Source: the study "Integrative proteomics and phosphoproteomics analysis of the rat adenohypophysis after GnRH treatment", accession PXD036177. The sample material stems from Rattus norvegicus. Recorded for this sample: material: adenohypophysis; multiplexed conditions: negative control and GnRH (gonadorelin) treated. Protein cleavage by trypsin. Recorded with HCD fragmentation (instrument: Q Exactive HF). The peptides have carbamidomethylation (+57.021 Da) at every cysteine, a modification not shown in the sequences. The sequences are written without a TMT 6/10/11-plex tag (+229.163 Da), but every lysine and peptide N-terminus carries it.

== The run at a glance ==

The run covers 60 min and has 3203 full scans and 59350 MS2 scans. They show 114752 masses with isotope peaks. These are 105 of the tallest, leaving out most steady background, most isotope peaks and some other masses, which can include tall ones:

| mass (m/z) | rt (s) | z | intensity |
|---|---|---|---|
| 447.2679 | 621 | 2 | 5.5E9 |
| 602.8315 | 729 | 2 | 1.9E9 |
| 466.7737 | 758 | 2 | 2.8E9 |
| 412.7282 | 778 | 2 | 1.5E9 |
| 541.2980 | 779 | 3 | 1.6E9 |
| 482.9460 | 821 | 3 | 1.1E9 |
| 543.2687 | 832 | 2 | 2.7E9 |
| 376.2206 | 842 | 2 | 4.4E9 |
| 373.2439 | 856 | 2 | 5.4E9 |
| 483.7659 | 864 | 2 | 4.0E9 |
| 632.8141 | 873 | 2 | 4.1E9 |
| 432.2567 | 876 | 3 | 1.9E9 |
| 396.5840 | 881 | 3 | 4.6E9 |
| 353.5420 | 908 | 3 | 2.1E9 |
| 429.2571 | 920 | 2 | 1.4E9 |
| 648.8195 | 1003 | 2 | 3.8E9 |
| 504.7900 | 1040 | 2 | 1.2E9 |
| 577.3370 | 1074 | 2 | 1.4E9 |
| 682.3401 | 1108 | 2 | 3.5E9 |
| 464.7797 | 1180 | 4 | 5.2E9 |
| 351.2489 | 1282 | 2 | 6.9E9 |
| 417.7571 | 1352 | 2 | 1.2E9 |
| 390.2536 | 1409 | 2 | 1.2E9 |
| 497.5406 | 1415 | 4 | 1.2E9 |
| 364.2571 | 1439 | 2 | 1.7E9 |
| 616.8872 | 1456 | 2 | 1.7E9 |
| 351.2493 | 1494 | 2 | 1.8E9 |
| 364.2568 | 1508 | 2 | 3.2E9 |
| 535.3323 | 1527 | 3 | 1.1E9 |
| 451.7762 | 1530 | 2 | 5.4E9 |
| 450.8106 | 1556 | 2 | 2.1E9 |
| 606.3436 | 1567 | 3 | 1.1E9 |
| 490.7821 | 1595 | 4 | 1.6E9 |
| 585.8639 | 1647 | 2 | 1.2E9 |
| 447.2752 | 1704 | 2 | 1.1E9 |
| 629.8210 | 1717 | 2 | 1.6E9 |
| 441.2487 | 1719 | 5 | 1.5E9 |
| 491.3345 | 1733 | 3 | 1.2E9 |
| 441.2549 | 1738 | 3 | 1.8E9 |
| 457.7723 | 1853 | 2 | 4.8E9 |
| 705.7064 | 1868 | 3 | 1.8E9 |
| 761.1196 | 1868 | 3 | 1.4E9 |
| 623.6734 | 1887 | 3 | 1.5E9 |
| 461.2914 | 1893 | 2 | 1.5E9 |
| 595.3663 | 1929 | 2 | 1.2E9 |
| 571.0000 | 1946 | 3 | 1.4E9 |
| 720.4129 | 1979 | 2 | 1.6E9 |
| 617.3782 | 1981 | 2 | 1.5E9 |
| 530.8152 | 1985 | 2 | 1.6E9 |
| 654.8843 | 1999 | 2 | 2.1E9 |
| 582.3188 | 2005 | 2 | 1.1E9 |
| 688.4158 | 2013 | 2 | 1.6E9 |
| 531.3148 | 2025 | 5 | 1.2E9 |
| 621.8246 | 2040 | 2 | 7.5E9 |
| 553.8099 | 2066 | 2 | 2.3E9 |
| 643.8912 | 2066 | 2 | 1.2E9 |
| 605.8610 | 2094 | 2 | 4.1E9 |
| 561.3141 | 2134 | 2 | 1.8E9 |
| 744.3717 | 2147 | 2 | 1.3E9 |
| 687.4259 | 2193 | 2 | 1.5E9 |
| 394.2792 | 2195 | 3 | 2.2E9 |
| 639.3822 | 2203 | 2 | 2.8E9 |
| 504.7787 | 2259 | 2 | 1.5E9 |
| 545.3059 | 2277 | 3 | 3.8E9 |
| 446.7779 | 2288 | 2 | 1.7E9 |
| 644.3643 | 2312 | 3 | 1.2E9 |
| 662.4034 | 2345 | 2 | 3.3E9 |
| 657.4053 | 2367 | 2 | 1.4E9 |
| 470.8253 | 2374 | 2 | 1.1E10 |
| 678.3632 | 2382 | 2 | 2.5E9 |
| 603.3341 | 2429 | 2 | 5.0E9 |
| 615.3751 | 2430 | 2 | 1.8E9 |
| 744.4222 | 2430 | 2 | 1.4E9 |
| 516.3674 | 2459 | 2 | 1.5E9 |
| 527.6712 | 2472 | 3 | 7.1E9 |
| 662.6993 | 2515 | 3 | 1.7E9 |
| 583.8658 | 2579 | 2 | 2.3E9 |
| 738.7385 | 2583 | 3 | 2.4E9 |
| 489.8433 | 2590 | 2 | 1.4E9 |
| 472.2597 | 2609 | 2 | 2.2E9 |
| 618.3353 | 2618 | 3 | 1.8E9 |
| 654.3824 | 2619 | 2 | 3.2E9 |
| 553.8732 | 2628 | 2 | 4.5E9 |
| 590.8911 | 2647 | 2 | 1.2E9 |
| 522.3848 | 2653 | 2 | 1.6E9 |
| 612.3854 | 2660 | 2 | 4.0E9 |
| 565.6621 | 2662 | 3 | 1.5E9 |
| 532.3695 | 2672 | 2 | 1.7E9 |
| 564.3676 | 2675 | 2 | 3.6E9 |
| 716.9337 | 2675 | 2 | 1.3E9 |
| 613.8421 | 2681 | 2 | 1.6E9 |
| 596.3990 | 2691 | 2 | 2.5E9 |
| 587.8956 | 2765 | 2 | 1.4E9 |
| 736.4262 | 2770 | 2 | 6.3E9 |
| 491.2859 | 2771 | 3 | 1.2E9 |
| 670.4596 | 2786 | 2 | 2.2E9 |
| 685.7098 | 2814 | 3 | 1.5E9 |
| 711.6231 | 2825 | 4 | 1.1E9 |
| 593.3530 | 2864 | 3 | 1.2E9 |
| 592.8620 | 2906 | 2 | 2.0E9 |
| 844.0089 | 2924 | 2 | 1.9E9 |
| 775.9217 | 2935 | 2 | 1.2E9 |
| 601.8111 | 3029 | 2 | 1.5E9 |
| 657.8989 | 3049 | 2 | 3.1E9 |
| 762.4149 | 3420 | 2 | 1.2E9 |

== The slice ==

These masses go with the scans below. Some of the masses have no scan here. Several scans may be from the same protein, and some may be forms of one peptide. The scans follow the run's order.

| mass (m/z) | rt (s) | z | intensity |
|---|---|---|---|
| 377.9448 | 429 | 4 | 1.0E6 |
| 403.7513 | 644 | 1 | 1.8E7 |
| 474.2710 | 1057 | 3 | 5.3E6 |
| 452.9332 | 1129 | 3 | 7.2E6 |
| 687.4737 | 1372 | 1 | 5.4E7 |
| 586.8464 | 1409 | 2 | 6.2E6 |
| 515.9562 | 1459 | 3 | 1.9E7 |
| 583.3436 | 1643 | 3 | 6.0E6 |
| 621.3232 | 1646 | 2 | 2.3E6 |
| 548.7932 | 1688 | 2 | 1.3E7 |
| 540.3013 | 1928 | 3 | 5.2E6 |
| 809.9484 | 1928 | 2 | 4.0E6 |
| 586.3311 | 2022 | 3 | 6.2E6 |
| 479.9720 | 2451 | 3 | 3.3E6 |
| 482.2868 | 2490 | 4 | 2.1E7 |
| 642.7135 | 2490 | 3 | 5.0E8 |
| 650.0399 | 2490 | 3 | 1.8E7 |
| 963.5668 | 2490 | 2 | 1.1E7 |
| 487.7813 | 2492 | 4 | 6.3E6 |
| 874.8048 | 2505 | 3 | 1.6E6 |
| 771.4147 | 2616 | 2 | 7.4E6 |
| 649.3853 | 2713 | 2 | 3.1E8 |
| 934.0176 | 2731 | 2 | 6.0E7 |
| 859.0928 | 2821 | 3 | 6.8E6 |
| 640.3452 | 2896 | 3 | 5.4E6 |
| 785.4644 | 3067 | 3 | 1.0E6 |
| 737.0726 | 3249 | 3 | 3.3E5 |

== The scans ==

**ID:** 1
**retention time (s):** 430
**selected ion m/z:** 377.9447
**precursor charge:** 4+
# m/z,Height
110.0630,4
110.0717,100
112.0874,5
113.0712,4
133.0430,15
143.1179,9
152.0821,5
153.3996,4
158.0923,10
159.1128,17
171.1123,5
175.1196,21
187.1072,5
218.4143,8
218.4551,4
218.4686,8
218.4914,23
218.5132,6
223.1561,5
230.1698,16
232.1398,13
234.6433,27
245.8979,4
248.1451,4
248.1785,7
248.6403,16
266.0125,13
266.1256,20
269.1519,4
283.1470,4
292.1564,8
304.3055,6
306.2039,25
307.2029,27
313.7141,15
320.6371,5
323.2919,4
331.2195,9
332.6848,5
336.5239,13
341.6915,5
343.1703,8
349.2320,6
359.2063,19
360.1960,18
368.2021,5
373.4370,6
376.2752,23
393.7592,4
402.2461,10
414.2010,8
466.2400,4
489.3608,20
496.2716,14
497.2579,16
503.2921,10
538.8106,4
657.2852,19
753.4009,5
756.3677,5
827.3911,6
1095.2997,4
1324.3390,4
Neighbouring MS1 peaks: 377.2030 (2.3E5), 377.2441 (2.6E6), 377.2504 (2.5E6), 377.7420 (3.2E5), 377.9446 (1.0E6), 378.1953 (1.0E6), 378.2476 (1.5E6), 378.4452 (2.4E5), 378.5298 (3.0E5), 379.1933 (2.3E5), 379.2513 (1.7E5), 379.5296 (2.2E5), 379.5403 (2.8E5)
Proposed peptide: EHSVAVCHQGR (confidence 0.99)
Fragment annotation:
110.0717,Imm-H
112.0874,Imm-R-NH3
133.0430,Imm-C(cam)
143.1179,int(VA-CO)
158.0923,y1-NH3
159.1128,int(SV-CO)
171.1123,int(VA)
175.1196,y1
187.1072,int(SV)
230.1698,whole tag
232.1398,y2
248.6403,b2++
266.1256,int(HQ)
283.1470,b3-H2O++
292.1564,b3++
320.6371,y5-NH3++
331.2195,a1
332.6848,b4-H2O++
341.6915,b4++
343.1703,y3-NH3
359.2063,b1
360.1960,y3
368.2021,b5-H2O++
373.4370,p-H2O++++
414.2010,y7++
496.2716,b2
497.2579,y4
657.2852,y5
753.4009,b5
756.3677,y6
827.3911,y7

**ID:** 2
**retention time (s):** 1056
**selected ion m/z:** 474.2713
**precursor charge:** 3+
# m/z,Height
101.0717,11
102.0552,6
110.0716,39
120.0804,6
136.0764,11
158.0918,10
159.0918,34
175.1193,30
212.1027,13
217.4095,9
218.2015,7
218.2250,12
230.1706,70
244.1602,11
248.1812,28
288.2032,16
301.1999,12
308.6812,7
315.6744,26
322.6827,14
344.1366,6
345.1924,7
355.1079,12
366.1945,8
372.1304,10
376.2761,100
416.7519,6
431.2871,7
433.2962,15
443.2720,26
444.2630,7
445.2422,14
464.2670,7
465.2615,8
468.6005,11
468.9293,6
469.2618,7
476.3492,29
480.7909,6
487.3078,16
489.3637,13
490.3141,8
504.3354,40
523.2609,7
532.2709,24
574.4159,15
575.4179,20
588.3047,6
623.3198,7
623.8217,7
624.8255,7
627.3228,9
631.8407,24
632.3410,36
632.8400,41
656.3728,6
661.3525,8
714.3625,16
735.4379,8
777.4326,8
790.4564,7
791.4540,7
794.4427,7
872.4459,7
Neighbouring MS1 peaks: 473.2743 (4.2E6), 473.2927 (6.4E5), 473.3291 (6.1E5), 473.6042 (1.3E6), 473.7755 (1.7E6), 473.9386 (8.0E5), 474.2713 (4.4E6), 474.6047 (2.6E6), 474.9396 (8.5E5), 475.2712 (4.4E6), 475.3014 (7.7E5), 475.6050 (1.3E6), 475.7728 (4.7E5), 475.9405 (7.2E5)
Proposed peptide: REESWQK (confidence 0.90)
Fragment annotation:
101.0717,Imm-Q
102.0552,Imm-E
159.0918,Imm-W
230.1706,whole tag
244.1602,y2-NH3++
322.6827,b3++
366.1945,b4++
376.2761,y1
445.2422,y5-NH3++
468.6005,p-NH3+++
487.3078,y2-NH3
504.3354,y2
523.2609,b6++
627.3228,b3-NH3
714.3625,b4-NH3
777.4326,y4

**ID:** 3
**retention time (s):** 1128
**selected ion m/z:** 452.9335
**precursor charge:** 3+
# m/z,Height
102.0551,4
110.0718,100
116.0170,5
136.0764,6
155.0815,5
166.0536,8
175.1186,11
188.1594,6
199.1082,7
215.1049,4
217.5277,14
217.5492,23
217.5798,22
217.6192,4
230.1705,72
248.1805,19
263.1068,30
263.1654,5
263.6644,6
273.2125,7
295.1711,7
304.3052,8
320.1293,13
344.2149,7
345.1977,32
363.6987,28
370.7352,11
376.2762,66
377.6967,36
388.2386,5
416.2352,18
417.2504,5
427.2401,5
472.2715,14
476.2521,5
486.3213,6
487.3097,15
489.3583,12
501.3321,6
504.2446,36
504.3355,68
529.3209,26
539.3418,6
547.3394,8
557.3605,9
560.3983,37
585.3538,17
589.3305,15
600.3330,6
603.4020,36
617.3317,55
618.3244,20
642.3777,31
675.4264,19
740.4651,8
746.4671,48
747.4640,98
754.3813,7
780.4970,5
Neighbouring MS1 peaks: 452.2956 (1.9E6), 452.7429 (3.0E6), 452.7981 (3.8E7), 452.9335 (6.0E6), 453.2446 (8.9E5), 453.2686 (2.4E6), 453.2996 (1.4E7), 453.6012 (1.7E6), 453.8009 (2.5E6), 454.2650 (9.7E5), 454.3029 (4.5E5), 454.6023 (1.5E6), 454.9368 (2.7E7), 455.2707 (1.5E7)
Proposed peptide: NCIHVQK (confidence 0.99)
Fragment annotation:
110.0718,Imm-H
230.1705,whole tag
344.2149,b1
370.7352,y4++
376.2762,y1
377.6967,b4++
476.2521,a2
486.3213,y2-H2O
487.3097,y2-NH3
504.2446,b2
504.3355,y2
589.3305,a3
603.4020,y3
617.3317,b3
740.4651,y4
754.3813,b4

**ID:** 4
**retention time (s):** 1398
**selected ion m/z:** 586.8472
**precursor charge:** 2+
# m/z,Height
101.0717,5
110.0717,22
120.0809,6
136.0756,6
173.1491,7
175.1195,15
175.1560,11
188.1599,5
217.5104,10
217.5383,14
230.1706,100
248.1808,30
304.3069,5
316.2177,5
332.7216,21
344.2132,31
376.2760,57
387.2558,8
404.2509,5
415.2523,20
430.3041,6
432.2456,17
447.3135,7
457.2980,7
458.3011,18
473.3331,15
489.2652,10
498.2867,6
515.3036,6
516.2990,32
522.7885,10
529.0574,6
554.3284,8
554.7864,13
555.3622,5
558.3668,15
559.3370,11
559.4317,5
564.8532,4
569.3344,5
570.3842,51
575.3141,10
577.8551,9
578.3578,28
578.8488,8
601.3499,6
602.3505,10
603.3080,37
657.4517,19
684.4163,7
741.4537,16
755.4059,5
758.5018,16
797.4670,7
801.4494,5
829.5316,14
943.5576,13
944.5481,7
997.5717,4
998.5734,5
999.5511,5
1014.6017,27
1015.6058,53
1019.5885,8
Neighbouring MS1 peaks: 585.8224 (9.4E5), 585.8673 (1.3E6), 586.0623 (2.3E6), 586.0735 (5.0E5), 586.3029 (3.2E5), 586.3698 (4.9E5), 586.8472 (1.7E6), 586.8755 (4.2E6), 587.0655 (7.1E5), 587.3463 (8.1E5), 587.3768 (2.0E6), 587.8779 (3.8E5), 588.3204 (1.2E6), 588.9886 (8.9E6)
Proposed peptide: no confident match

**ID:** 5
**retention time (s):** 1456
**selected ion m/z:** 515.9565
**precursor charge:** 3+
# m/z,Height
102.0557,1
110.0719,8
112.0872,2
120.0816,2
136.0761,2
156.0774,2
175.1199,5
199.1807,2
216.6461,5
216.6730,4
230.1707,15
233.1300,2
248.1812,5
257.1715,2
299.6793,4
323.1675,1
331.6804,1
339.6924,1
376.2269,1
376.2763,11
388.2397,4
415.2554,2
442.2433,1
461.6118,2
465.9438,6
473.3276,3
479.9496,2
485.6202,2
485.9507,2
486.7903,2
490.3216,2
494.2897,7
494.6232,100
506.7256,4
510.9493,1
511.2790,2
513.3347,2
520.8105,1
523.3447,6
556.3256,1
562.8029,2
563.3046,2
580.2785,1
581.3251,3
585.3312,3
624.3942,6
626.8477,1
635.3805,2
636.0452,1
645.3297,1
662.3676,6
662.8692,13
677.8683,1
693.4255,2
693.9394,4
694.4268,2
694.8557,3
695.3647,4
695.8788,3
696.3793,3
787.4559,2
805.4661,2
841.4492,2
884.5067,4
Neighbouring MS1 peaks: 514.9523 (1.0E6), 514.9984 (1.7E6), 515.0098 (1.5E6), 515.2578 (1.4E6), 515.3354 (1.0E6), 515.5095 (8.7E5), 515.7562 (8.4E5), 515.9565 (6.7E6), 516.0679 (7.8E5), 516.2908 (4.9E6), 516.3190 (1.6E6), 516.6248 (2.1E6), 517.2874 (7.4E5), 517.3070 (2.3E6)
Proposed peptide: M[Oxidation]ERPYTFK (confidence 0.90)
Fragment annotation:
102.0557,Imm-E
112.0872,Imm-R-NH3
120.0816,Imm-F
136.0761,Imm-Y
230.1707,whole tag
323.1675,b3-NH3++
331.6804,b3++
376.2763,y1
494.6232,p-CH4SO+++
520.8105,y6++
523.3447,y2
585.3312,y7++
624.3942,y3
645.3297,b3-NH3
787.4559,y4
884.5067,y5

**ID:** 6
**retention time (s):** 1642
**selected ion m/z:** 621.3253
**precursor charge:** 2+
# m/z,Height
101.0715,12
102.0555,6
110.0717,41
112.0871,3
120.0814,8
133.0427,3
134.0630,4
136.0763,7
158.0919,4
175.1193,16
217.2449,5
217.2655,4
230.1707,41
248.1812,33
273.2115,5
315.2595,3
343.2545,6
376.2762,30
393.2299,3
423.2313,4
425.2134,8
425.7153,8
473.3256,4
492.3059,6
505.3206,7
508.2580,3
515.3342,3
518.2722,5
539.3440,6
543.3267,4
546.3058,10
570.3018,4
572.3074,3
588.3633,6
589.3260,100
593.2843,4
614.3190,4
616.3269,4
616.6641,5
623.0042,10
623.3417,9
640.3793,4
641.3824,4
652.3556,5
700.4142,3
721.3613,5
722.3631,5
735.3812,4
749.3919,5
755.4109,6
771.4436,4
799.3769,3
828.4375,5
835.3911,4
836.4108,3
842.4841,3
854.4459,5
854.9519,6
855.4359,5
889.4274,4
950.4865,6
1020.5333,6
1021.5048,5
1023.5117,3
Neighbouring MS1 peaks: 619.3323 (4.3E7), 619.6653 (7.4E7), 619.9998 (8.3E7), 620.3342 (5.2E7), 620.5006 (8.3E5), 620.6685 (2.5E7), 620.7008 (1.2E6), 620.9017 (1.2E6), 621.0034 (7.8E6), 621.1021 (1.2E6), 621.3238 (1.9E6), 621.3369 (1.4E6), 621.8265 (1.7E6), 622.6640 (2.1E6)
Proposed peptide: LAEM[Oxidation]ETFR (confidence 0.90)
Fragment annotation:
102.0555,Imm-E
112.0871,Imm-R-NH3
120.0814,Imm-F
158.0919,y1-NH3
175.1193,y1
230.1707,whole tag
315.2595,a1
343.2545,b1
423.2313,y3
515.3342,a3
543.3267,b3
589.3260,p-CH4SO++
755.4109,b5-CH4SO
835.3911,y7-CH4SO

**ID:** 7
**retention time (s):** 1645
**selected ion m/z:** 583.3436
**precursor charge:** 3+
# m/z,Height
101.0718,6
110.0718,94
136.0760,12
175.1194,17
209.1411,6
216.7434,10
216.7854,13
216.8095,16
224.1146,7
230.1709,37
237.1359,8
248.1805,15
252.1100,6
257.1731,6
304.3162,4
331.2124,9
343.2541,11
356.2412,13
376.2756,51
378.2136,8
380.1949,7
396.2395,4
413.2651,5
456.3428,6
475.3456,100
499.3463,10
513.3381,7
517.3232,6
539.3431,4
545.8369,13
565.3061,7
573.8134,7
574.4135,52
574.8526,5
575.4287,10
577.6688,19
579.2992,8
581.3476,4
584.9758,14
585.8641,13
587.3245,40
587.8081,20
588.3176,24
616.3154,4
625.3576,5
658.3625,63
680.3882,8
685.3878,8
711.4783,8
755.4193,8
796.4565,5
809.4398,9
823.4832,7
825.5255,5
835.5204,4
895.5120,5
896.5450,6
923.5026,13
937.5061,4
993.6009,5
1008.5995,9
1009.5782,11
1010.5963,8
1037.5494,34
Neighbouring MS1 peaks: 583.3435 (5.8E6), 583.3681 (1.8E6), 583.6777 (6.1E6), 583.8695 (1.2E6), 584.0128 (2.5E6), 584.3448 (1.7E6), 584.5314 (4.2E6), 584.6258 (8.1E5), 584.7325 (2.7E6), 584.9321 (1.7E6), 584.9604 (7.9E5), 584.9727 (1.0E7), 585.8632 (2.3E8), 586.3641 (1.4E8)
Proposed peptide: LEDAPPANHVVK (confidence 0.99)
Fragment annotation:
110.0718,Imm-H
209.1411,int(HV-CO)
224.1146,int(NH-CO)
230.1709,whole tag
237.1359,int(HV)
252.1100,int(NH)
343.2541,b1
356.2412,y4++
376.2756,y1
380.1949,int(PPAN)
413.2651,y5++
475.3456,y2
545.8369,y8++
574.4135,y3
577.6688,p-NH3+++
579.2992,b9-NH3++
581.3476,y9++
587.3245,b3
587.8081,b9++
658.3625,b4
711.4783,y4
755.4193,b5
825.5255,y5
895.5120,a7
896.5450,y6
923.5026,b7
993.6009,y7
1037.5494,b8

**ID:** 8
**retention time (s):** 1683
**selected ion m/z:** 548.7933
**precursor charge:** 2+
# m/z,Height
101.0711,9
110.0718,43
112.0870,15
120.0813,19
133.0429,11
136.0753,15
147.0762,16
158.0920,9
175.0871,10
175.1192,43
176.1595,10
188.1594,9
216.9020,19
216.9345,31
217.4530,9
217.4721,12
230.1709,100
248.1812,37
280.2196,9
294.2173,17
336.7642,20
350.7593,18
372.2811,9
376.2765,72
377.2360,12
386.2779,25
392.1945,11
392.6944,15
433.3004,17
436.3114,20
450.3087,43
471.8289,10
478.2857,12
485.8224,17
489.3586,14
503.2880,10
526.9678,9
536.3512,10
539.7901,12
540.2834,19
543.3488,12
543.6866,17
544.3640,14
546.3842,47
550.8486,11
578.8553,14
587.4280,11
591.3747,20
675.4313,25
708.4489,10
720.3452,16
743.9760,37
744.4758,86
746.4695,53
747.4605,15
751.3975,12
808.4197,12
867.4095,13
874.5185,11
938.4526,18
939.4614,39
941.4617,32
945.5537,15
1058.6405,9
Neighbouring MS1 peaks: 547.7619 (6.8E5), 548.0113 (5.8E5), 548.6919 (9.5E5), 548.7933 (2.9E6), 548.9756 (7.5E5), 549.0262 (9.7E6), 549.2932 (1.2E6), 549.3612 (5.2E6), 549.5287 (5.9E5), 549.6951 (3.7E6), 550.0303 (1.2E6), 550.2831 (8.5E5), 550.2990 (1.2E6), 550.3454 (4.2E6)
Proposed peptide: FTICGNR (confidence 0.90)
Fragment annotation:
112.0870,Imm-R-NH3
120.0813,Imm-F
133.0429,Imm-C(cam)
158.0920,y1-NH3
175.1192,y1
230.1709,whole tag
377.2360,b1
478.2857,b2
539.7901,p-H2O++
540.2834,p-NH3++
591.3747,b3
720.3452,y6
751.3975,b4
808.4197,b5
Looks chimeric with: KIAQAEGLK/3 at m/z 549.03, with y1 376.2765, y2 489.3586, y3 546.3842, y6 874.5185, y7 945.5537, y8 1058.6405

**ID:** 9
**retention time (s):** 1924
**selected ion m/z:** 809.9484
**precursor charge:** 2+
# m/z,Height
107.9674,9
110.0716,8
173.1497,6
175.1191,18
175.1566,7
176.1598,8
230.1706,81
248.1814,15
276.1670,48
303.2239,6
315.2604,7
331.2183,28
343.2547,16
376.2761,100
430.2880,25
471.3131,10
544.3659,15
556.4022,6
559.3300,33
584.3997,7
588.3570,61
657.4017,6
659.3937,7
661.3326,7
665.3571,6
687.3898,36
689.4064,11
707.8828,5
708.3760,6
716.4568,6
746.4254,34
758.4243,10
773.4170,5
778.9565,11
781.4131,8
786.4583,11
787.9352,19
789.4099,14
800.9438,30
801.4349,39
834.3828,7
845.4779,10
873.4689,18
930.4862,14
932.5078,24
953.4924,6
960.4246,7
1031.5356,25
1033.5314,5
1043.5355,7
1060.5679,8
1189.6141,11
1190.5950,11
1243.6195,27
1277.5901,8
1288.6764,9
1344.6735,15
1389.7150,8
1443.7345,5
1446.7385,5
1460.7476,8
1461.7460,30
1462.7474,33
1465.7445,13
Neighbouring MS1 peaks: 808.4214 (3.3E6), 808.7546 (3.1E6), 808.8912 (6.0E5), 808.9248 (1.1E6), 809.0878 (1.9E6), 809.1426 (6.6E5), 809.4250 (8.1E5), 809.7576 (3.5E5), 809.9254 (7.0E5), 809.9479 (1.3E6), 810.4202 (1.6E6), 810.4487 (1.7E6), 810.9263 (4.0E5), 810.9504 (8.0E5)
Proposed peptide: TVEQWGTPDK (confidence 0.99)
Fragment annotation:
230.1706,whole tag
303.2239,a1
331.2183,b1
376.2761,y1
430.2880,b2
559.3300,b3
588.3570,y3
659.3937,a4
687.3898,b4
689.4064,y4
746.4254,y5
800.9438,p-H2O++
801.4349,p-NH3++
845.4779,a5
873.4689,b5
930.4862,b6
932.5078,y6
1031.5356,b7
1043.5355,y7-NH3
1060.5679,y7
1189.6141,y8
1243.6195,b9
1288.6764,y9

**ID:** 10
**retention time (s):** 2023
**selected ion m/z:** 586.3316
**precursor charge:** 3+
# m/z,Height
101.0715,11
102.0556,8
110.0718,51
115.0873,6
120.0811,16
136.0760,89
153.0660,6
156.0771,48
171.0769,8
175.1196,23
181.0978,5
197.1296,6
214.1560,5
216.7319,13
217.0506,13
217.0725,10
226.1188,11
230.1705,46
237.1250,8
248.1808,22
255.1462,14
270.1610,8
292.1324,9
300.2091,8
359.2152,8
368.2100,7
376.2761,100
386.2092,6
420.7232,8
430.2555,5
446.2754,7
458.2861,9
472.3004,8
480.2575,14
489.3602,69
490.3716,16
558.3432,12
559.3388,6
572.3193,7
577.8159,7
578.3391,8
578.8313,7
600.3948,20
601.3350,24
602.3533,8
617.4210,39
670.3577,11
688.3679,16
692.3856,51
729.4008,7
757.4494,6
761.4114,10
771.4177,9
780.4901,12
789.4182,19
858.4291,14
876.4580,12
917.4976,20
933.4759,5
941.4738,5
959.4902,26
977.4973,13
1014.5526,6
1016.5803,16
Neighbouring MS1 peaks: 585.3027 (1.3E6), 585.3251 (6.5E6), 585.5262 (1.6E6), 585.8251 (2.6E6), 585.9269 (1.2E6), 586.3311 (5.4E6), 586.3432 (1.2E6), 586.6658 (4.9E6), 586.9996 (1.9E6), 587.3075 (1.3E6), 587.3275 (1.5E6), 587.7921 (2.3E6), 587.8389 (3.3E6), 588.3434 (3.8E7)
Proposed peptide: EIESTSTYQLK (confidence 0.99)
Fragment annotation:
101.0715,Imm-Q
102.0556,Imm-E
136.0760,Imm-Y
230.1705,whole tag
292.1324,int(YQ)
359.2152,b1
376.2761,y1
472.3004,b2
489.3602,y2
578.8313,y8++
600.3948,y3-NH3
601.3350,b3
617.4210,y3
670.3577,b4-H2O
688.3679,b4
771.4177,b5-H2O
780.4901,y4
789.4182,b5
858.4291,b6-H2O
876.4580,b6
959.4902,b7-H2O
977.4973,b7

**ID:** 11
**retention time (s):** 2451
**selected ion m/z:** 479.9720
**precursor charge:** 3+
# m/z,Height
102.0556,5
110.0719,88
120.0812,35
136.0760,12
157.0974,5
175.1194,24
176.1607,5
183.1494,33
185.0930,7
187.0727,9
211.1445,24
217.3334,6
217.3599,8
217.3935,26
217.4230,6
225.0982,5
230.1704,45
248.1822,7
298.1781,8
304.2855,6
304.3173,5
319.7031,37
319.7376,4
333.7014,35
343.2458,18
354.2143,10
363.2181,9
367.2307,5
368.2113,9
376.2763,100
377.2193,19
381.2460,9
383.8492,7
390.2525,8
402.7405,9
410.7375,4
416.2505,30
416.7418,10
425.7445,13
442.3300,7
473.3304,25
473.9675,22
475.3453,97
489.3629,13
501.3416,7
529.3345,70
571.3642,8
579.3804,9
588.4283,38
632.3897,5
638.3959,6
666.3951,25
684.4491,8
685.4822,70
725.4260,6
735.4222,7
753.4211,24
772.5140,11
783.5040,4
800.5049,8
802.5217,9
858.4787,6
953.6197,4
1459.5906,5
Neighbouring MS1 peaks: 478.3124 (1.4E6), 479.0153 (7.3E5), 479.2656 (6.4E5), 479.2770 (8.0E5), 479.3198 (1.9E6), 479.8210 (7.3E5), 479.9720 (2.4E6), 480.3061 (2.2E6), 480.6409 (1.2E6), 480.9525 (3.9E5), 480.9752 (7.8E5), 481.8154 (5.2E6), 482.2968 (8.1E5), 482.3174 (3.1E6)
Proposed peptide: WLHSPLVK (confidence 0.99)
Fragment annotation:
110.0719,Imm-H
157.0974,int(SP-CO)
183.1494,int(PL-CO)
185.0930,int(SP)
211.1445,int(PL)
225.0982,int(HS)
230.1704,whole tag
298.1781,int(SPL)
333.7014,b3++
343.2458,y4++
368.2113,b4-H2O++
376.2763,y1
377.2193,b4++
416.2505,b1
416.7418,b5-H2O++
425.7445,b5++
473.9675,p-H2O+++
475.3453,y2
501.3416,a2
529.3345,b2
588.4283,y3
638.3959,a3
666.3951,b3
685.4822,y4
725.4260,a4
735.4222,b4-H2O
753.4211,b4
772.5140,y5

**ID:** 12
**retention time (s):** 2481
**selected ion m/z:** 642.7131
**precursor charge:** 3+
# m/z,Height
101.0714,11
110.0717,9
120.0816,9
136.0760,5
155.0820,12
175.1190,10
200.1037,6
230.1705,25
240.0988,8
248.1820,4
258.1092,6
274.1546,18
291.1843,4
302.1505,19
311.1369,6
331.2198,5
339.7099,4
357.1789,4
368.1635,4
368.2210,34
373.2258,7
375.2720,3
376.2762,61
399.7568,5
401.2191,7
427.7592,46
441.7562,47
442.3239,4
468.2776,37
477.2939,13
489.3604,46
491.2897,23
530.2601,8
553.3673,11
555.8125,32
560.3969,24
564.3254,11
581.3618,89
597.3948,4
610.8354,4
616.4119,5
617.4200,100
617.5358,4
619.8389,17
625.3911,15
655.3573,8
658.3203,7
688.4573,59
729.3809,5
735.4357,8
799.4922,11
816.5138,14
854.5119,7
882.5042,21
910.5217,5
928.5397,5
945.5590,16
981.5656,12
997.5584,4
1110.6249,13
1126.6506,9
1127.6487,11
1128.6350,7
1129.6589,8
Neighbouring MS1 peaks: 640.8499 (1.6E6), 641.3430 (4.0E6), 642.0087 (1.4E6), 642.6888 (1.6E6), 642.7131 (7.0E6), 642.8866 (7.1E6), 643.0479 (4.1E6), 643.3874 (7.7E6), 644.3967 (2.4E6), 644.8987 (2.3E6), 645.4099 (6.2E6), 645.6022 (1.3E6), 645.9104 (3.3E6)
Proposed peptide: THLPGFVEQAGALK (confidence 0.99)
Fragment annotation:
101.0714,Imm-Q
110.0717,Imm-H
120.0816,Imm-F
155.0820,int(PG)
200.1037,int(QA)
230.1705,whole tag
240.0988,int(EQ-H2O)
258.1092,int(EQ)
291.1843,b3++
302.1505,int(PGF)
331.2198,b1
339.7099,b4++
357.1789,int(VEQ)
368.2210,b5++
376.2762,y1
401.2191,int(PGFV)
441.7562,b6++
468.2776,b2
489.3604,y2
491.2897,b7++
530.2601,int(PGFVE)
553.3673,a3
555.8125,b8++
560.3969,y3
581.3618,b3
610.8354,b9-H2O++
617.4200,y4
619.8389,b9++
655.3573,b10++
658.3203,int(PGFVEQ)
688.4573,y5
735.4357,b5
799.4922,y6-NH3
816.5138,y6
854.5119,a6
882.5042,b6
928.5397,y7-NH3
945.5590,y7
981.5656,b7
1110.6249,b8

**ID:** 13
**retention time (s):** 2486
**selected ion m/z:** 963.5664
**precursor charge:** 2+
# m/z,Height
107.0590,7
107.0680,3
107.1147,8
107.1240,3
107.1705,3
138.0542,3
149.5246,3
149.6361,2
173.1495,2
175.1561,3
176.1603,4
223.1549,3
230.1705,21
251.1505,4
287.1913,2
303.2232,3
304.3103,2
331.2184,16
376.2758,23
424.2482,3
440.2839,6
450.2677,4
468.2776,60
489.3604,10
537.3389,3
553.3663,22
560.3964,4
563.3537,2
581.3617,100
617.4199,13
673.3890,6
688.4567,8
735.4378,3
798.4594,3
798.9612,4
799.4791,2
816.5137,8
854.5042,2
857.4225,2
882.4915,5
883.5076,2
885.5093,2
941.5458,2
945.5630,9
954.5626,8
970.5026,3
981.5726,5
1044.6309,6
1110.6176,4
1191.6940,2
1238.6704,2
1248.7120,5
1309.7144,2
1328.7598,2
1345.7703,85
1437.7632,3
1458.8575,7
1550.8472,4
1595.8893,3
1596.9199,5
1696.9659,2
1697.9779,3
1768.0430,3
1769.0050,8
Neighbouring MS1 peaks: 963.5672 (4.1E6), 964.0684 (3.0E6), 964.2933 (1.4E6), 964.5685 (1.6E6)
Same neutral mass as scan 12, in a different charge state and at about the same time. Shared peaks include that scan's b8, y1, y2, y3, y4, y5, y6 and y7.
Proposed peptide: THLPGFVEQAGALK (confidence 0.99)
Fragment annotation:
223.1549,int(HL-CO)
230.1705,whole tag
251.1505,int(HL)
303.2232,a1
331.2184,b1
376.2758,y1
440.2839,a2
450.2677,b2-H2O
468.2776,b2
489.3604,y2
553.3663,a3
560.3964,y3
563.3537,b3-H2O
581.3617,b3
617.4199,y4
673.3890,y11++
688.4567,y5
735.4378,b5
798.4594,y13++
798.9612,y13++ 13C
816.5137,y6
945.5630,y7
954.5626,p-H2O++
981.5726,b7
1044.6309,y8
1110.6176,b8
1191.6940,y9
1238.6704,b9
1248.7120,y10
1309.7144,b10
1345.7703,y11
1437.7632,b12
1458.8575,y12
1550.8472,b13

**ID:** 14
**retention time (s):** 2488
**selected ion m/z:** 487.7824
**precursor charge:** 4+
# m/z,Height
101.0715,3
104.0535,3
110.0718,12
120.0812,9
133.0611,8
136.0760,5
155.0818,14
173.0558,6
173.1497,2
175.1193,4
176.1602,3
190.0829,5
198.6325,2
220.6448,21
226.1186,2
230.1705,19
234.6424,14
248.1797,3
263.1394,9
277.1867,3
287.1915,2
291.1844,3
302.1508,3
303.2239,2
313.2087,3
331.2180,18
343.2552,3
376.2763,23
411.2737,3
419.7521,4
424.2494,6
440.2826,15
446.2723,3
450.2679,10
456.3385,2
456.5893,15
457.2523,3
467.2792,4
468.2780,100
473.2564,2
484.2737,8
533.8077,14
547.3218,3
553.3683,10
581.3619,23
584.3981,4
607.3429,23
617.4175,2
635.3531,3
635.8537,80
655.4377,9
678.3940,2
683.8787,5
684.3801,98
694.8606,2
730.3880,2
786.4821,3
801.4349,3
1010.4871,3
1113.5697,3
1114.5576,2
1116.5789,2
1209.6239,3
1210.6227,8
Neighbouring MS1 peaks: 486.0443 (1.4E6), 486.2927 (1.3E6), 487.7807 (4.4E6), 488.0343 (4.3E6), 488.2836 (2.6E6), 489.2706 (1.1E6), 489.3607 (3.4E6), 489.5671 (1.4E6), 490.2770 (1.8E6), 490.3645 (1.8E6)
Relative to scan 13, the neutral mass is about 21.98 Da heavier. Recurring here: that scan's b1, b2, b3, y1 and y4. Shifted by that mass, divided by the ion's charge: scan 13's y11++ to 684.3801.
Proposed peptide: THLPGFVEQAGALK, carrying a sodium ion in place of a proton (+21.982 Da) at an undetermined site (confidence 0.90)
Fragment annotation:
101.0715,Imm-Q
110.0718,Imm-H
120.0812,Imm-F
155.0818,int(PG)
230.1705,whole tag
234.6424,b2++
291.1844,b3++
302.1508,int(PGF)
303.2239,a1
331.2180,b1
376.2763,y1
440.2826,a2
450.2679,b2-H2O
468.2780,b2
484.2737,y7++
533.8077,y8++
553.3683,a3
581.3619,b3
607.3429,y9++
617.4175,y4
635.8537,y10++
684.3801,y11++
694.8606,b11++

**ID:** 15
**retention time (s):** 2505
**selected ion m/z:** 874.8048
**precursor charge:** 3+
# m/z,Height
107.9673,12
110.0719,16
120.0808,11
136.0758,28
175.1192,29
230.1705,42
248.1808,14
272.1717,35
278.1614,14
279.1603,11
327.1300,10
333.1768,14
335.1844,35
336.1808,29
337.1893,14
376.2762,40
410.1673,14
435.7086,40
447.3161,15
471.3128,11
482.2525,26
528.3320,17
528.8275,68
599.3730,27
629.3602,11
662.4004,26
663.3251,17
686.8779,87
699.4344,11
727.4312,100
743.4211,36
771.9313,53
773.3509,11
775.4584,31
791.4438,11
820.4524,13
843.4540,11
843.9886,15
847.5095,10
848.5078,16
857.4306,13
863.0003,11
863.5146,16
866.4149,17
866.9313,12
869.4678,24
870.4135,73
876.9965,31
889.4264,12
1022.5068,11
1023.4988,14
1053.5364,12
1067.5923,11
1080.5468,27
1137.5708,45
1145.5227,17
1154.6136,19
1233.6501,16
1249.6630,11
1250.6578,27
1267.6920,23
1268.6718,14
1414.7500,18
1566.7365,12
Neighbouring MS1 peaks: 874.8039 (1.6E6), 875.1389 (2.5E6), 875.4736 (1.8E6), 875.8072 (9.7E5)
Proposed peptide: GKTPVDSNDLGPLPPGWEER (confidence 0.99)
Fragment annotation:
175.1192,y1
230.1705,whole tag
435.7086,y7++
471.3128,b5++
528.8275,b6++
629.3602,b8++
686.8779,b9++
743.4211,b10++
771.9313,b11++
773.3509,y6
820.4524,b12++
870.4135,y7
876.9965,b13++
1080.5468,y9
1137.5708,y10
1250.6578,y11
1566.7365,y14

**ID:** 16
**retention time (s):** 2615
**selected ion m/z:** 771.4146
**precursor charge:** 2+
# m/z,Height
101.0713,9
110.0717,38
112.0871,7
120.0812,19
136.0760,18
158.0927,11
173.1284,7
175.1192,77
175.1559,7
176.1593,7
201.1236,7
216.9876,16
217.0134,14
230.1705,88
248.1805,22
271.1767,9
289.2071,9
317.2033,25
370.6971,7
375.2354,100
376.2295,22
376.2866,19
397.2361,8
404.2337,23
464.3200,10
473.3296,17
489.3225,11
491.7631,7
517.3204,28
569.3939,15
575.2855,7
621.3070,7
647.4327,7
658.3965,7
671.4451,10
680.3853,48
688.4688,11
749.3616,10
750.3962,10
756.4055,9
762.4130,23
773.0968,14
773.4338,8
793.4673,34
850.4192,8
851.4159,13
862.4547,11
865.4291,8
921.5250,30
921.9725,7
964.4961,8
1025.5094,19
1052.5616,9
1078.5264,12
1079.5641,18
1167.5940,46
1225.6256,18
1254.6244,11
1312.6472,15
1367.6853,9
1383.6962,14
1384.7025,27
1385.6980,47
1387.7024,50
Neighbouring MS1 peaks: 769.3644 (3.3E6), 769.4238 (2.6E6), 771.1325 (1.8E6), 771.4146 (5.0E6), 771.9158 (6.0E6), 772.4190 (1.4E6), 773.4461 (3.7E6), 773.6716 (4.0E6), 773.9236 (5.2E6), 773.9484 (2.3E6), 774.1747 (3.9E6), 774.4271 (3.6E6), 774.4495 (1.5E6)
Proposed peptide: SSLYLQMDSLR (confidence 0.99)
Fragment annotation:
101.0713,Imm-Q
112.0871,Imm-R-NH3
136.0760,Imm-Y
158.0927,y1-NH3
173.1284,int(SL-CO)
175.1192,y1
201.1236,int(SL)
230.1705,whole tag
271.1767,y2-NH3
289.2071,a1
317.2033,b1
375.2354,y3
404.2337,b2
489.3225,a3
517.3204,b3
621.3070,y5
680.3853,b4
749.3616,y6
762.4130,p-H2O++
793.4673,b5
921.5250,b6
1025.5094,y8
1052.5616,b7
1167.5940,b8
1225.6256,y10
1254.6244,b9

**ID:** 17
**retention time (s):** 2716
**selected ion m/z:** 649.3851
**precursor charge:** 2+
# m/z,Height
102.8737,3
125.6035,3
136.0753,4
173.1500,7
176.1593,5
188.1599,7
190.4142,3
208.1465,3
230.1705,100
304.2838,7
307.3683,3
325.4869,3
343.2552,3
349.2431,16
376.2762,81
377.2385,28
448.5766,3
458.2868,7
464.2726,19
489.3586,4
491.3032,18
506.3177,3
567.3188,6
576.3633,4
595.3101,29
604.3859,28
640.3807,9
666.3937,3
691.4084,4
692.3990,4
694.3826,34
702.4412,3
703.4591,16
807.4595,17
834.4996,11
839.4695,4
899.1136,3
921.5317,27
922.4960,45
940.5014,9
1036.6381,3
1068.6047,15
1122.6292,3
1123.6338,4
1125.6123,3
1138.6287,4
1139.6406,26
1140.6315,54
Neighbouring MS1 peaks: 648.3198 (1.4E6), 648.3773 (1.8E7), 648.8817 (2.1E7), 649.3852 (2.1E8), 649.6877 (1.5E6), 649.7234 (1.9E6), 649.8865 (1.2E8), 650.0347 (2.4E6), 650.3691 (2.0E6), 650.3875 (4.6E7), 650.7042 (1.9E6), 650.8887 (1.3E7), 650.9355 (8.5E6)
Proposed peptide: FSMVIDK (confidence 0.99)
Fragment annotation:
230.1705,whole tag
349.2431,a1
376.2762,y1
377.2385,b1
464.2726,b2
491.3032,y2
567.3188,a3
595.3101,b3
604.3859,y3
640.3807,p-H2O++
694.3826,b4
703.4591,y4
807.4595,b5
834.4996,y5
921.5317,y6
922.4960,b6

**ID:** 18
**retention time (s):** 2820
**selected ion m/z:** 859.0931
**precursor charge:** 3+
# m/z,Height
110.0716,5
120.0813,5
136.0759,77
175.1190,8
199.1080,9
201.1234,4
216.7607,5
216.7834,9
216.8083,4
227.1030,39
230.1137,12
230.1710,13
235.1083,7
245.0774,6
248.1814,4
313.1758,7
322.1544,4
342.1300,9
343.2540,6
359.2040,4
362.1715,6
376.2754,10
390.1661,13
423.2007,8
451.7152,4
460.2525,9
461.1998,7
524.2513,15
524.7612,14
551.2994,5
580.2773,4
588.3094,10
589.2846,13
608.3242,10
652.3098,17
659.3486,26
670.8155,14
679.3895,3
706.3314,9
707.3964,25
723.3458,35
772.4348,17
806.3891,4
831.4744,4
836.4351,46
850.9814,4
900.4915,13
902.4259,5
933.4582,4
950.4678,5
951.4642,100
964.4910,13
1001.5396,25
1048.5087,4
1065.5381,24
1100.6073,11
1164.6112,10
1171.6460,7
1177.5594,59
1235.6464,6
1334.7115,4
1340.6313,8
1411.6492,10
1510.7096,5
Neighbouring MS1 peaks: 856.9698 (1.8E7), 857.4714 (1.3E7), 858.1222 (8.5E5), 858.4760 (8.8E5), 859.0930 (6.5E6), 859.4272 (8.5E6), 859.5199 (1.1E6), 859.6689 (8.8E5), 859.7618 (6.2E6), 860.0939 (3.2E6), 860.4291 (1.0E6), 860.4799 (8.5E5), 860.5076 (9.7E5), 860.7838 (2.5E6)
Proposed peptide: ASYGVEDPEYAVTQLAQTTM[Oxidation]R (confidence 0.99)
Fragment annotation:
136.0759,Imm-Y
175.1190,y1
199.1080,int(PE-CO)
201.1234,int(VT)
227.1030,int(PE)
230.1137,int(TQ)
230.1710,whole tag
235.1083,int(YA)
245.0774,int(ED)
322.1544,y2
342.1300,int(EDP)
359.2040,y3-CH4SO
362.1715,y6++
390.1661,int(PEY)
423.2007,y3
460.2525,y4-CH4SO
461.1998,int(PEYA)
524.2513,y4
524.7612,y9-NH3++
551.2994,b3
588.3094,y5-CH4SO
608.3242,b4
652.3098,y5
659.3486,y6-CH4SO
706.3314,y6-NH3
707.3964,b5
723.3458,y6
772.4348,y7-CH4SO
836.4351,b6
900.4915,y8-CH4SO
933.4582,b7-H2O
951.4642,b7
964.4910,y8
1001.5396,y9-CH4SO
1048.5087,b8
1065.5381,y9
1100.6073,y10-CH4SO
1164.6112,y10
1171.6460,y11-CH4SO
1177.5594,b9
1235.6464,y11
1334.7115,y12-CH4SO
1340.6313,b10
1411.6492,b11
1510.7096,b12

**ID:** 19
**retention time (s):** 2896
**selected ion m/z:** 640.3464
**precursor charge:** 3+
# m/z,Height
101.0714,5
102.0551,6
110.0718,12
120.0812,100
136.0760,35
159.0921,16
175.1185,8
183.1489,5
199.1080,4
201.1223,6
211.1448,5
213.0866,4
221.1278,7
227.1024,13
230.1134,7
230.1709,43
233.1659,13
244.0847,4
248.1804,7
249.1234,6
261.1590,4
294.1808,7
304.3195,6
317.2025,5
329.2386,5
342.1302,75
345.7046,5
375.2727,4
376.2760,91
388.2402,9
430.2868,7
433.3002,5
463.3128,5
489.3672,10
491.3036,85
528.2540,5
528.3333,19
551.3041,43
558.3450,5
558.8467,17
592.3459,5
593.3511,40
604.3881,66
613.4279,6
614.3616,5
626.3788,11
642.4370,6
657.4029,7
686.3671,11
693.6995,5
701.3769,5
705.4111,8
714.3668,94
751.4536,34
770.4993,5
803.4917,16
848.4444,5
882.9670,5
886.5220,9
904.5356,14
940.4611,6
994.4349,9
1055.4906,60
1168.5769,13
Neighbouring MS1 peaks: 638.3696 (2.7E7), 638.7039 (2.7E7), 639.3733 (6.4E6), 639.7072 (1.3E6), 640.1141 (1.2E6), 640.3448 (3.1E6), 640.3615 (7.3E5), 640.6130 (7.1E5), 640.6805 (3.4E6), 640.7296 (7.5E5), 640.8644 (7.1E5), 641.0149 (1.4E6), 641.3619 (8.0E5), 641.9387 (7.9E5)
Proposed peptide: SAYYPEDLFIDK (confidence 0.99)
Fragment annotation:
102.0551,Imm-E
120.0812,Imm-F
136.0760,Imm-Y
199.1080,int(PE-CO)
227.1024,int(PE)
230.1709,whole tag
233.1659,int(LF-CO)
261.1590,int(LF)
294.1808,y3-NH3++
317.2025,b1
342.1302,int(PED)
376.2760,y1
388.2402,b2
491.3036,y2
551.3041,b3
604.3881,y3
714.3668,b4
751.4536,y4
940.4611,b6
1055.4906,b7
1168.5769,b8

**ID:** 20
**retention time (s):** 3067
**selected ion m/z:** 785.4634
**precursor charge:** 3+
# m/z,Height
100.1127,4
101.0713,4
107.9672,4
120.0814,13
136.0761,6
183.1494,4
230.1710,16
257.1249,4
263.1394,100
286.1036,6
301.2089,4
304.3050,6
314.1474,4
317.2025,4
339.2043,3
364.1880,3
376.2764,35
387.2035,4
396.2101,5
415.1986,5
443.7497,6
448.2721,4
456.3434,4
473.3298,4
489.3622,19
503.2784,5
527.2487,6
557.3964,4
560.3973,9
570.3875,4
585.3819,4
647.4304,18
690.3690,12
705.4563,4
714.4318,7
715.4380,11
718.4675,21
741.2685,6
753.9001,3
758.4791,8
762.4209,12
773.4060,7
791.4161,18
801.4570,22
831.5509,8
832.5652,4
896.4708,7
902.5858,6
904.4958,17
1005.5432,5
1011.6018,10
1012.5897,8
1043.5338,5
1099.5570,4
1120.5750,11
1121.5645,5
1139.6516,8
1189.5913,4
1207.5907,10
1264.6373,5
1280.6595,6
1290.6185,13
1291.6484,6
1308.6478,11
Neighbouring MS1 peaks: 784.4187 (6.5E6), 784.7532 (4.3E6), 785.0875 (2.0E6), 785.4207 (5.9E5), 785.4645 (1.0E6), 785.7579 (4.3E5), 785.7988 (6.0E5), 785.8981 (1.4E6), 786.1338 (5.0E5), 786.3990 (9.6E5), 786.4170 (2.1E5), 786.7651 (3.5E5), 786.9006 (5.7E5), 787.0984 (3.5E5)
Proposed peptide: ILETDPLQQGQALASALK (confidence 0.99)
Fragment annotation:
101.0713,Imm-Q
230.1710,whole tag
257.1249,int(GQA)
314.1474,int(QQG)
339.2043,int(PLQ)
376.2764,y1
456.3434,b2
489.3622,y2
560.3973,y3
585.3819,b3
647.4304,y4
718.4675,y5
801.4570,b5
831.5509,y6
902.5858,y7
1011.6018,b7
1139.6516,b8

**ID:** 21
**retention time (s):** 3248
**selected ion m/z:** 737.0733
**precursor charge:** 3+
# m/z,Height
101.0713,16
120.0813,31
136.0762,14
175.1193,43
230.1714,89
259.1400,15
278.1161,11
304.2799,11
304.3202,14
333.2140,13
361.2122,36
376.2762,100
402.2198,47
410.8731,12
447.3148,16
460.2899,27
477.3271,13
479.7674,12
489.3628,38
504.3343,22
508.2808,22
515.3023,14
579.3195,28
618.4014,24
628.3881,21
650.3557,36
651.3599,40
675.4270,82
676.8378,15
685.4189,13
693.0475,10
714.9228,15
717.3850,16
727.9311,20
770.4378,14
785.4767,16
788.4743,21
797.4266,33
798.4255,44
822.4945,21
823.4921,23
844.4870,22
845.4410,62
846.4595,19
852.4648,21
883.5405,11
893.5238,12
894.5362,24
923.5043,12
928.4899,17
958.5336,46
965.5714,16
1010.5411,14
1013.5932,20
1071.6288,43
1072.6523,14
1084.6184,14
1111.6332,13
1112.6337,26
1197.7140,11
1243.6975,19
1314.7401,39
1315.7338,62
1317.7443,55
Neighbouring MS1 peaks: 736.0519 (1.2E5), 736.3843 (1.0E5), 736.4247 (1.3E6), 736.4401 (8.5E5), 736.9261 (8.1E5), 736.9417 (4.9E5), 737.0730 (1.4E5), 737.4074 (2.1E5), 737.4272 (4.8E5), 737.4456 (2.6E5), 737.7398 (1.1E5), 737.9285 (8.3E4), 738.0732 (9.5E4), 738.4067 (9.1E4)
Proposed peptide: LNMEQLLQSASM[Oxidation]ELK (confidence 0.99)
Fragment annotation:
101.0713,Imm-Q
230.1714,whole tag
376.2762,y1
489.3628,y2
618.4014,y3
717.3850,b4
788.4743,y5-CH4SO
845.4410,b5
852.4648,y5
923.5043,y6
958.5336,b6
1010.5411,y7
Looks chimeric with: MFAAFPTTK/2 at m/z 736.43, with y2 477.3271, b2 508.2808, b3 579.3195, b4 650.3557, y4 675.4270, b5 797.4266, y5 822.4945, y8 1111.6332

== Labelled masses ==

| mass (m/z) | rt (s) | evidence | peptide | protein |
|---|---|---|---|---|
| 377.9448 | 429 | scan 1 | EHSVAVCHQGR | Herc6 |
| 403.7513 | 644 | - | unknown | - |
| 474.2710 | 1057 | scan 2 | REESWQK | Cert1 |
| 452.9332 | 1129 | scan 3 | NCIHVQK | Gnl3l |
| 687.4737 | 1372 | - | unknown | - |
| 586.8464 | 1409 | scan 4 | unknown | - |
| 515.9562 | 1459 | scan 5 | M[Oxidation]ERPYTFK | Nedd4 |
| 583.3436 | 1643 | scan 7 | LEDAPPANHVVK | Nos1 |
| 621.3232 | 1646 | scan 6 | LAEM[Oxidation]ETFR | Cert1 |
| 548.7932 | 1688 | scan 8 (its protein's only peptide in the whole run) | FTICGNR | Tapt1 (rests on one peptide) |
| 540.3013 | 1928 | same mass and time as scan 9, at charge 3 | TVEQWGTPDK | Nedd4 |
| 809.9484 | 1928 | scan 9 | TVEQWGTPDK | Nedd4 |
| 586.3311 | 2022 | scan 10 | EIESTSTYQLK | Nos1 |
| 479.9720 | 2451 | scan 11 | WLHSPLVK | Gnl3l |
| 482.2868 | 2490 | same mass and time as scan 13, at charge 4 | THLPGFVEQAGALK | Prdx5 |
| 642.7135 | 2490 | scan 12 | THLPGFVEQAGALK | Prdx5 |
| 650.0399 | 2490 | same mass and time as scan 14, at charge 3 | THLPGFVEQAGALK plus a sodium ion in place of a proton (+21.982 Da), site not determined | Prdx5 |
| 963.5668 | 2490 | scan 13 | THLPGFVEQAGALK | Prdx5 |
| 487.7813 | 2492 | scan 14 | THLPGFVEQAGALK with a sodium ion in place of a proton (+21.982 Da); the site is not settled | Prdx5 |
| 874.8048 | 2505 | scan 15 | GKTPVDSNDLGPLPPGWEER | Nedd4 |
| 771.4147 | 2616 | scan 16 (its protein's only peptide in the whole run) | SSLYLQMDSLR | Ig-like domain-containing protein (A0ABK0LUS7) (rests on one peptide) |
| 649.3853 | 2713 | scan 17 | FSMVIDK | Prdx5 |
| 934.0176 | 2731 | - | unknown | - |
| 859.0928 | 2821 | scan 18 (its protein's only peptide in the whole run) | ASYGVEDPEYAVTQLAQTTM[Oxidation]R | Stoml2 (rests on one peptide) |
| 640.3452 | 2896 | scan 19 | SAYYPEDLFIDK | Gpc3 |
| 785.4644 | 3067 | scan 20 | ILETDPLQQGQALASALK | Gnl3l |
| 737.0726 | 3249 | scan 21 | LNMEQLLQSASM[Oxidation]ELK | Gpc3 |

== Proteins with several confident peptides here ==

- Scans 2 and 6: 2 peptides of Ceramide transfer protein (Cert1, D4ACN6). These scans cover residues 288-295 and 396-402 of its 751 residues.
- Scans 3, 11 and 20: 3 peptides of G protein nucleolar 3 like (Gnl3l, D3ZMZ9). These scans cover residues 372-378, 513-520 and 581-598 of its 634 residues.
- Scans 5, 9 and 15: 3 peptides of E3 ubiquitin-protein ligase NEDD4 (Nedd4, Q62940). These scans cover residues 176-183, 449-468 and 838-847 of its 887 residues.
- Scans 7 and 10: 2 peptides of Nitric oxide synthase 1 (Nos1, P29476). These scans cover residues 387-397 and 1051-1062 of its 1429 residues.
- Scans 12, 13, 14 and 17: 2 peptides of Peroxiredoxin-5, mitochondrial (Prdx5, Q9R063). These scans cover residues 102-115 and 180-186 of its 213 residues.
- Scans 19 and 21: 2 peptides of Glypican-3 (Gpc3, P13265). These scans cover residues 86-100 and 358-369 of its 597 residues.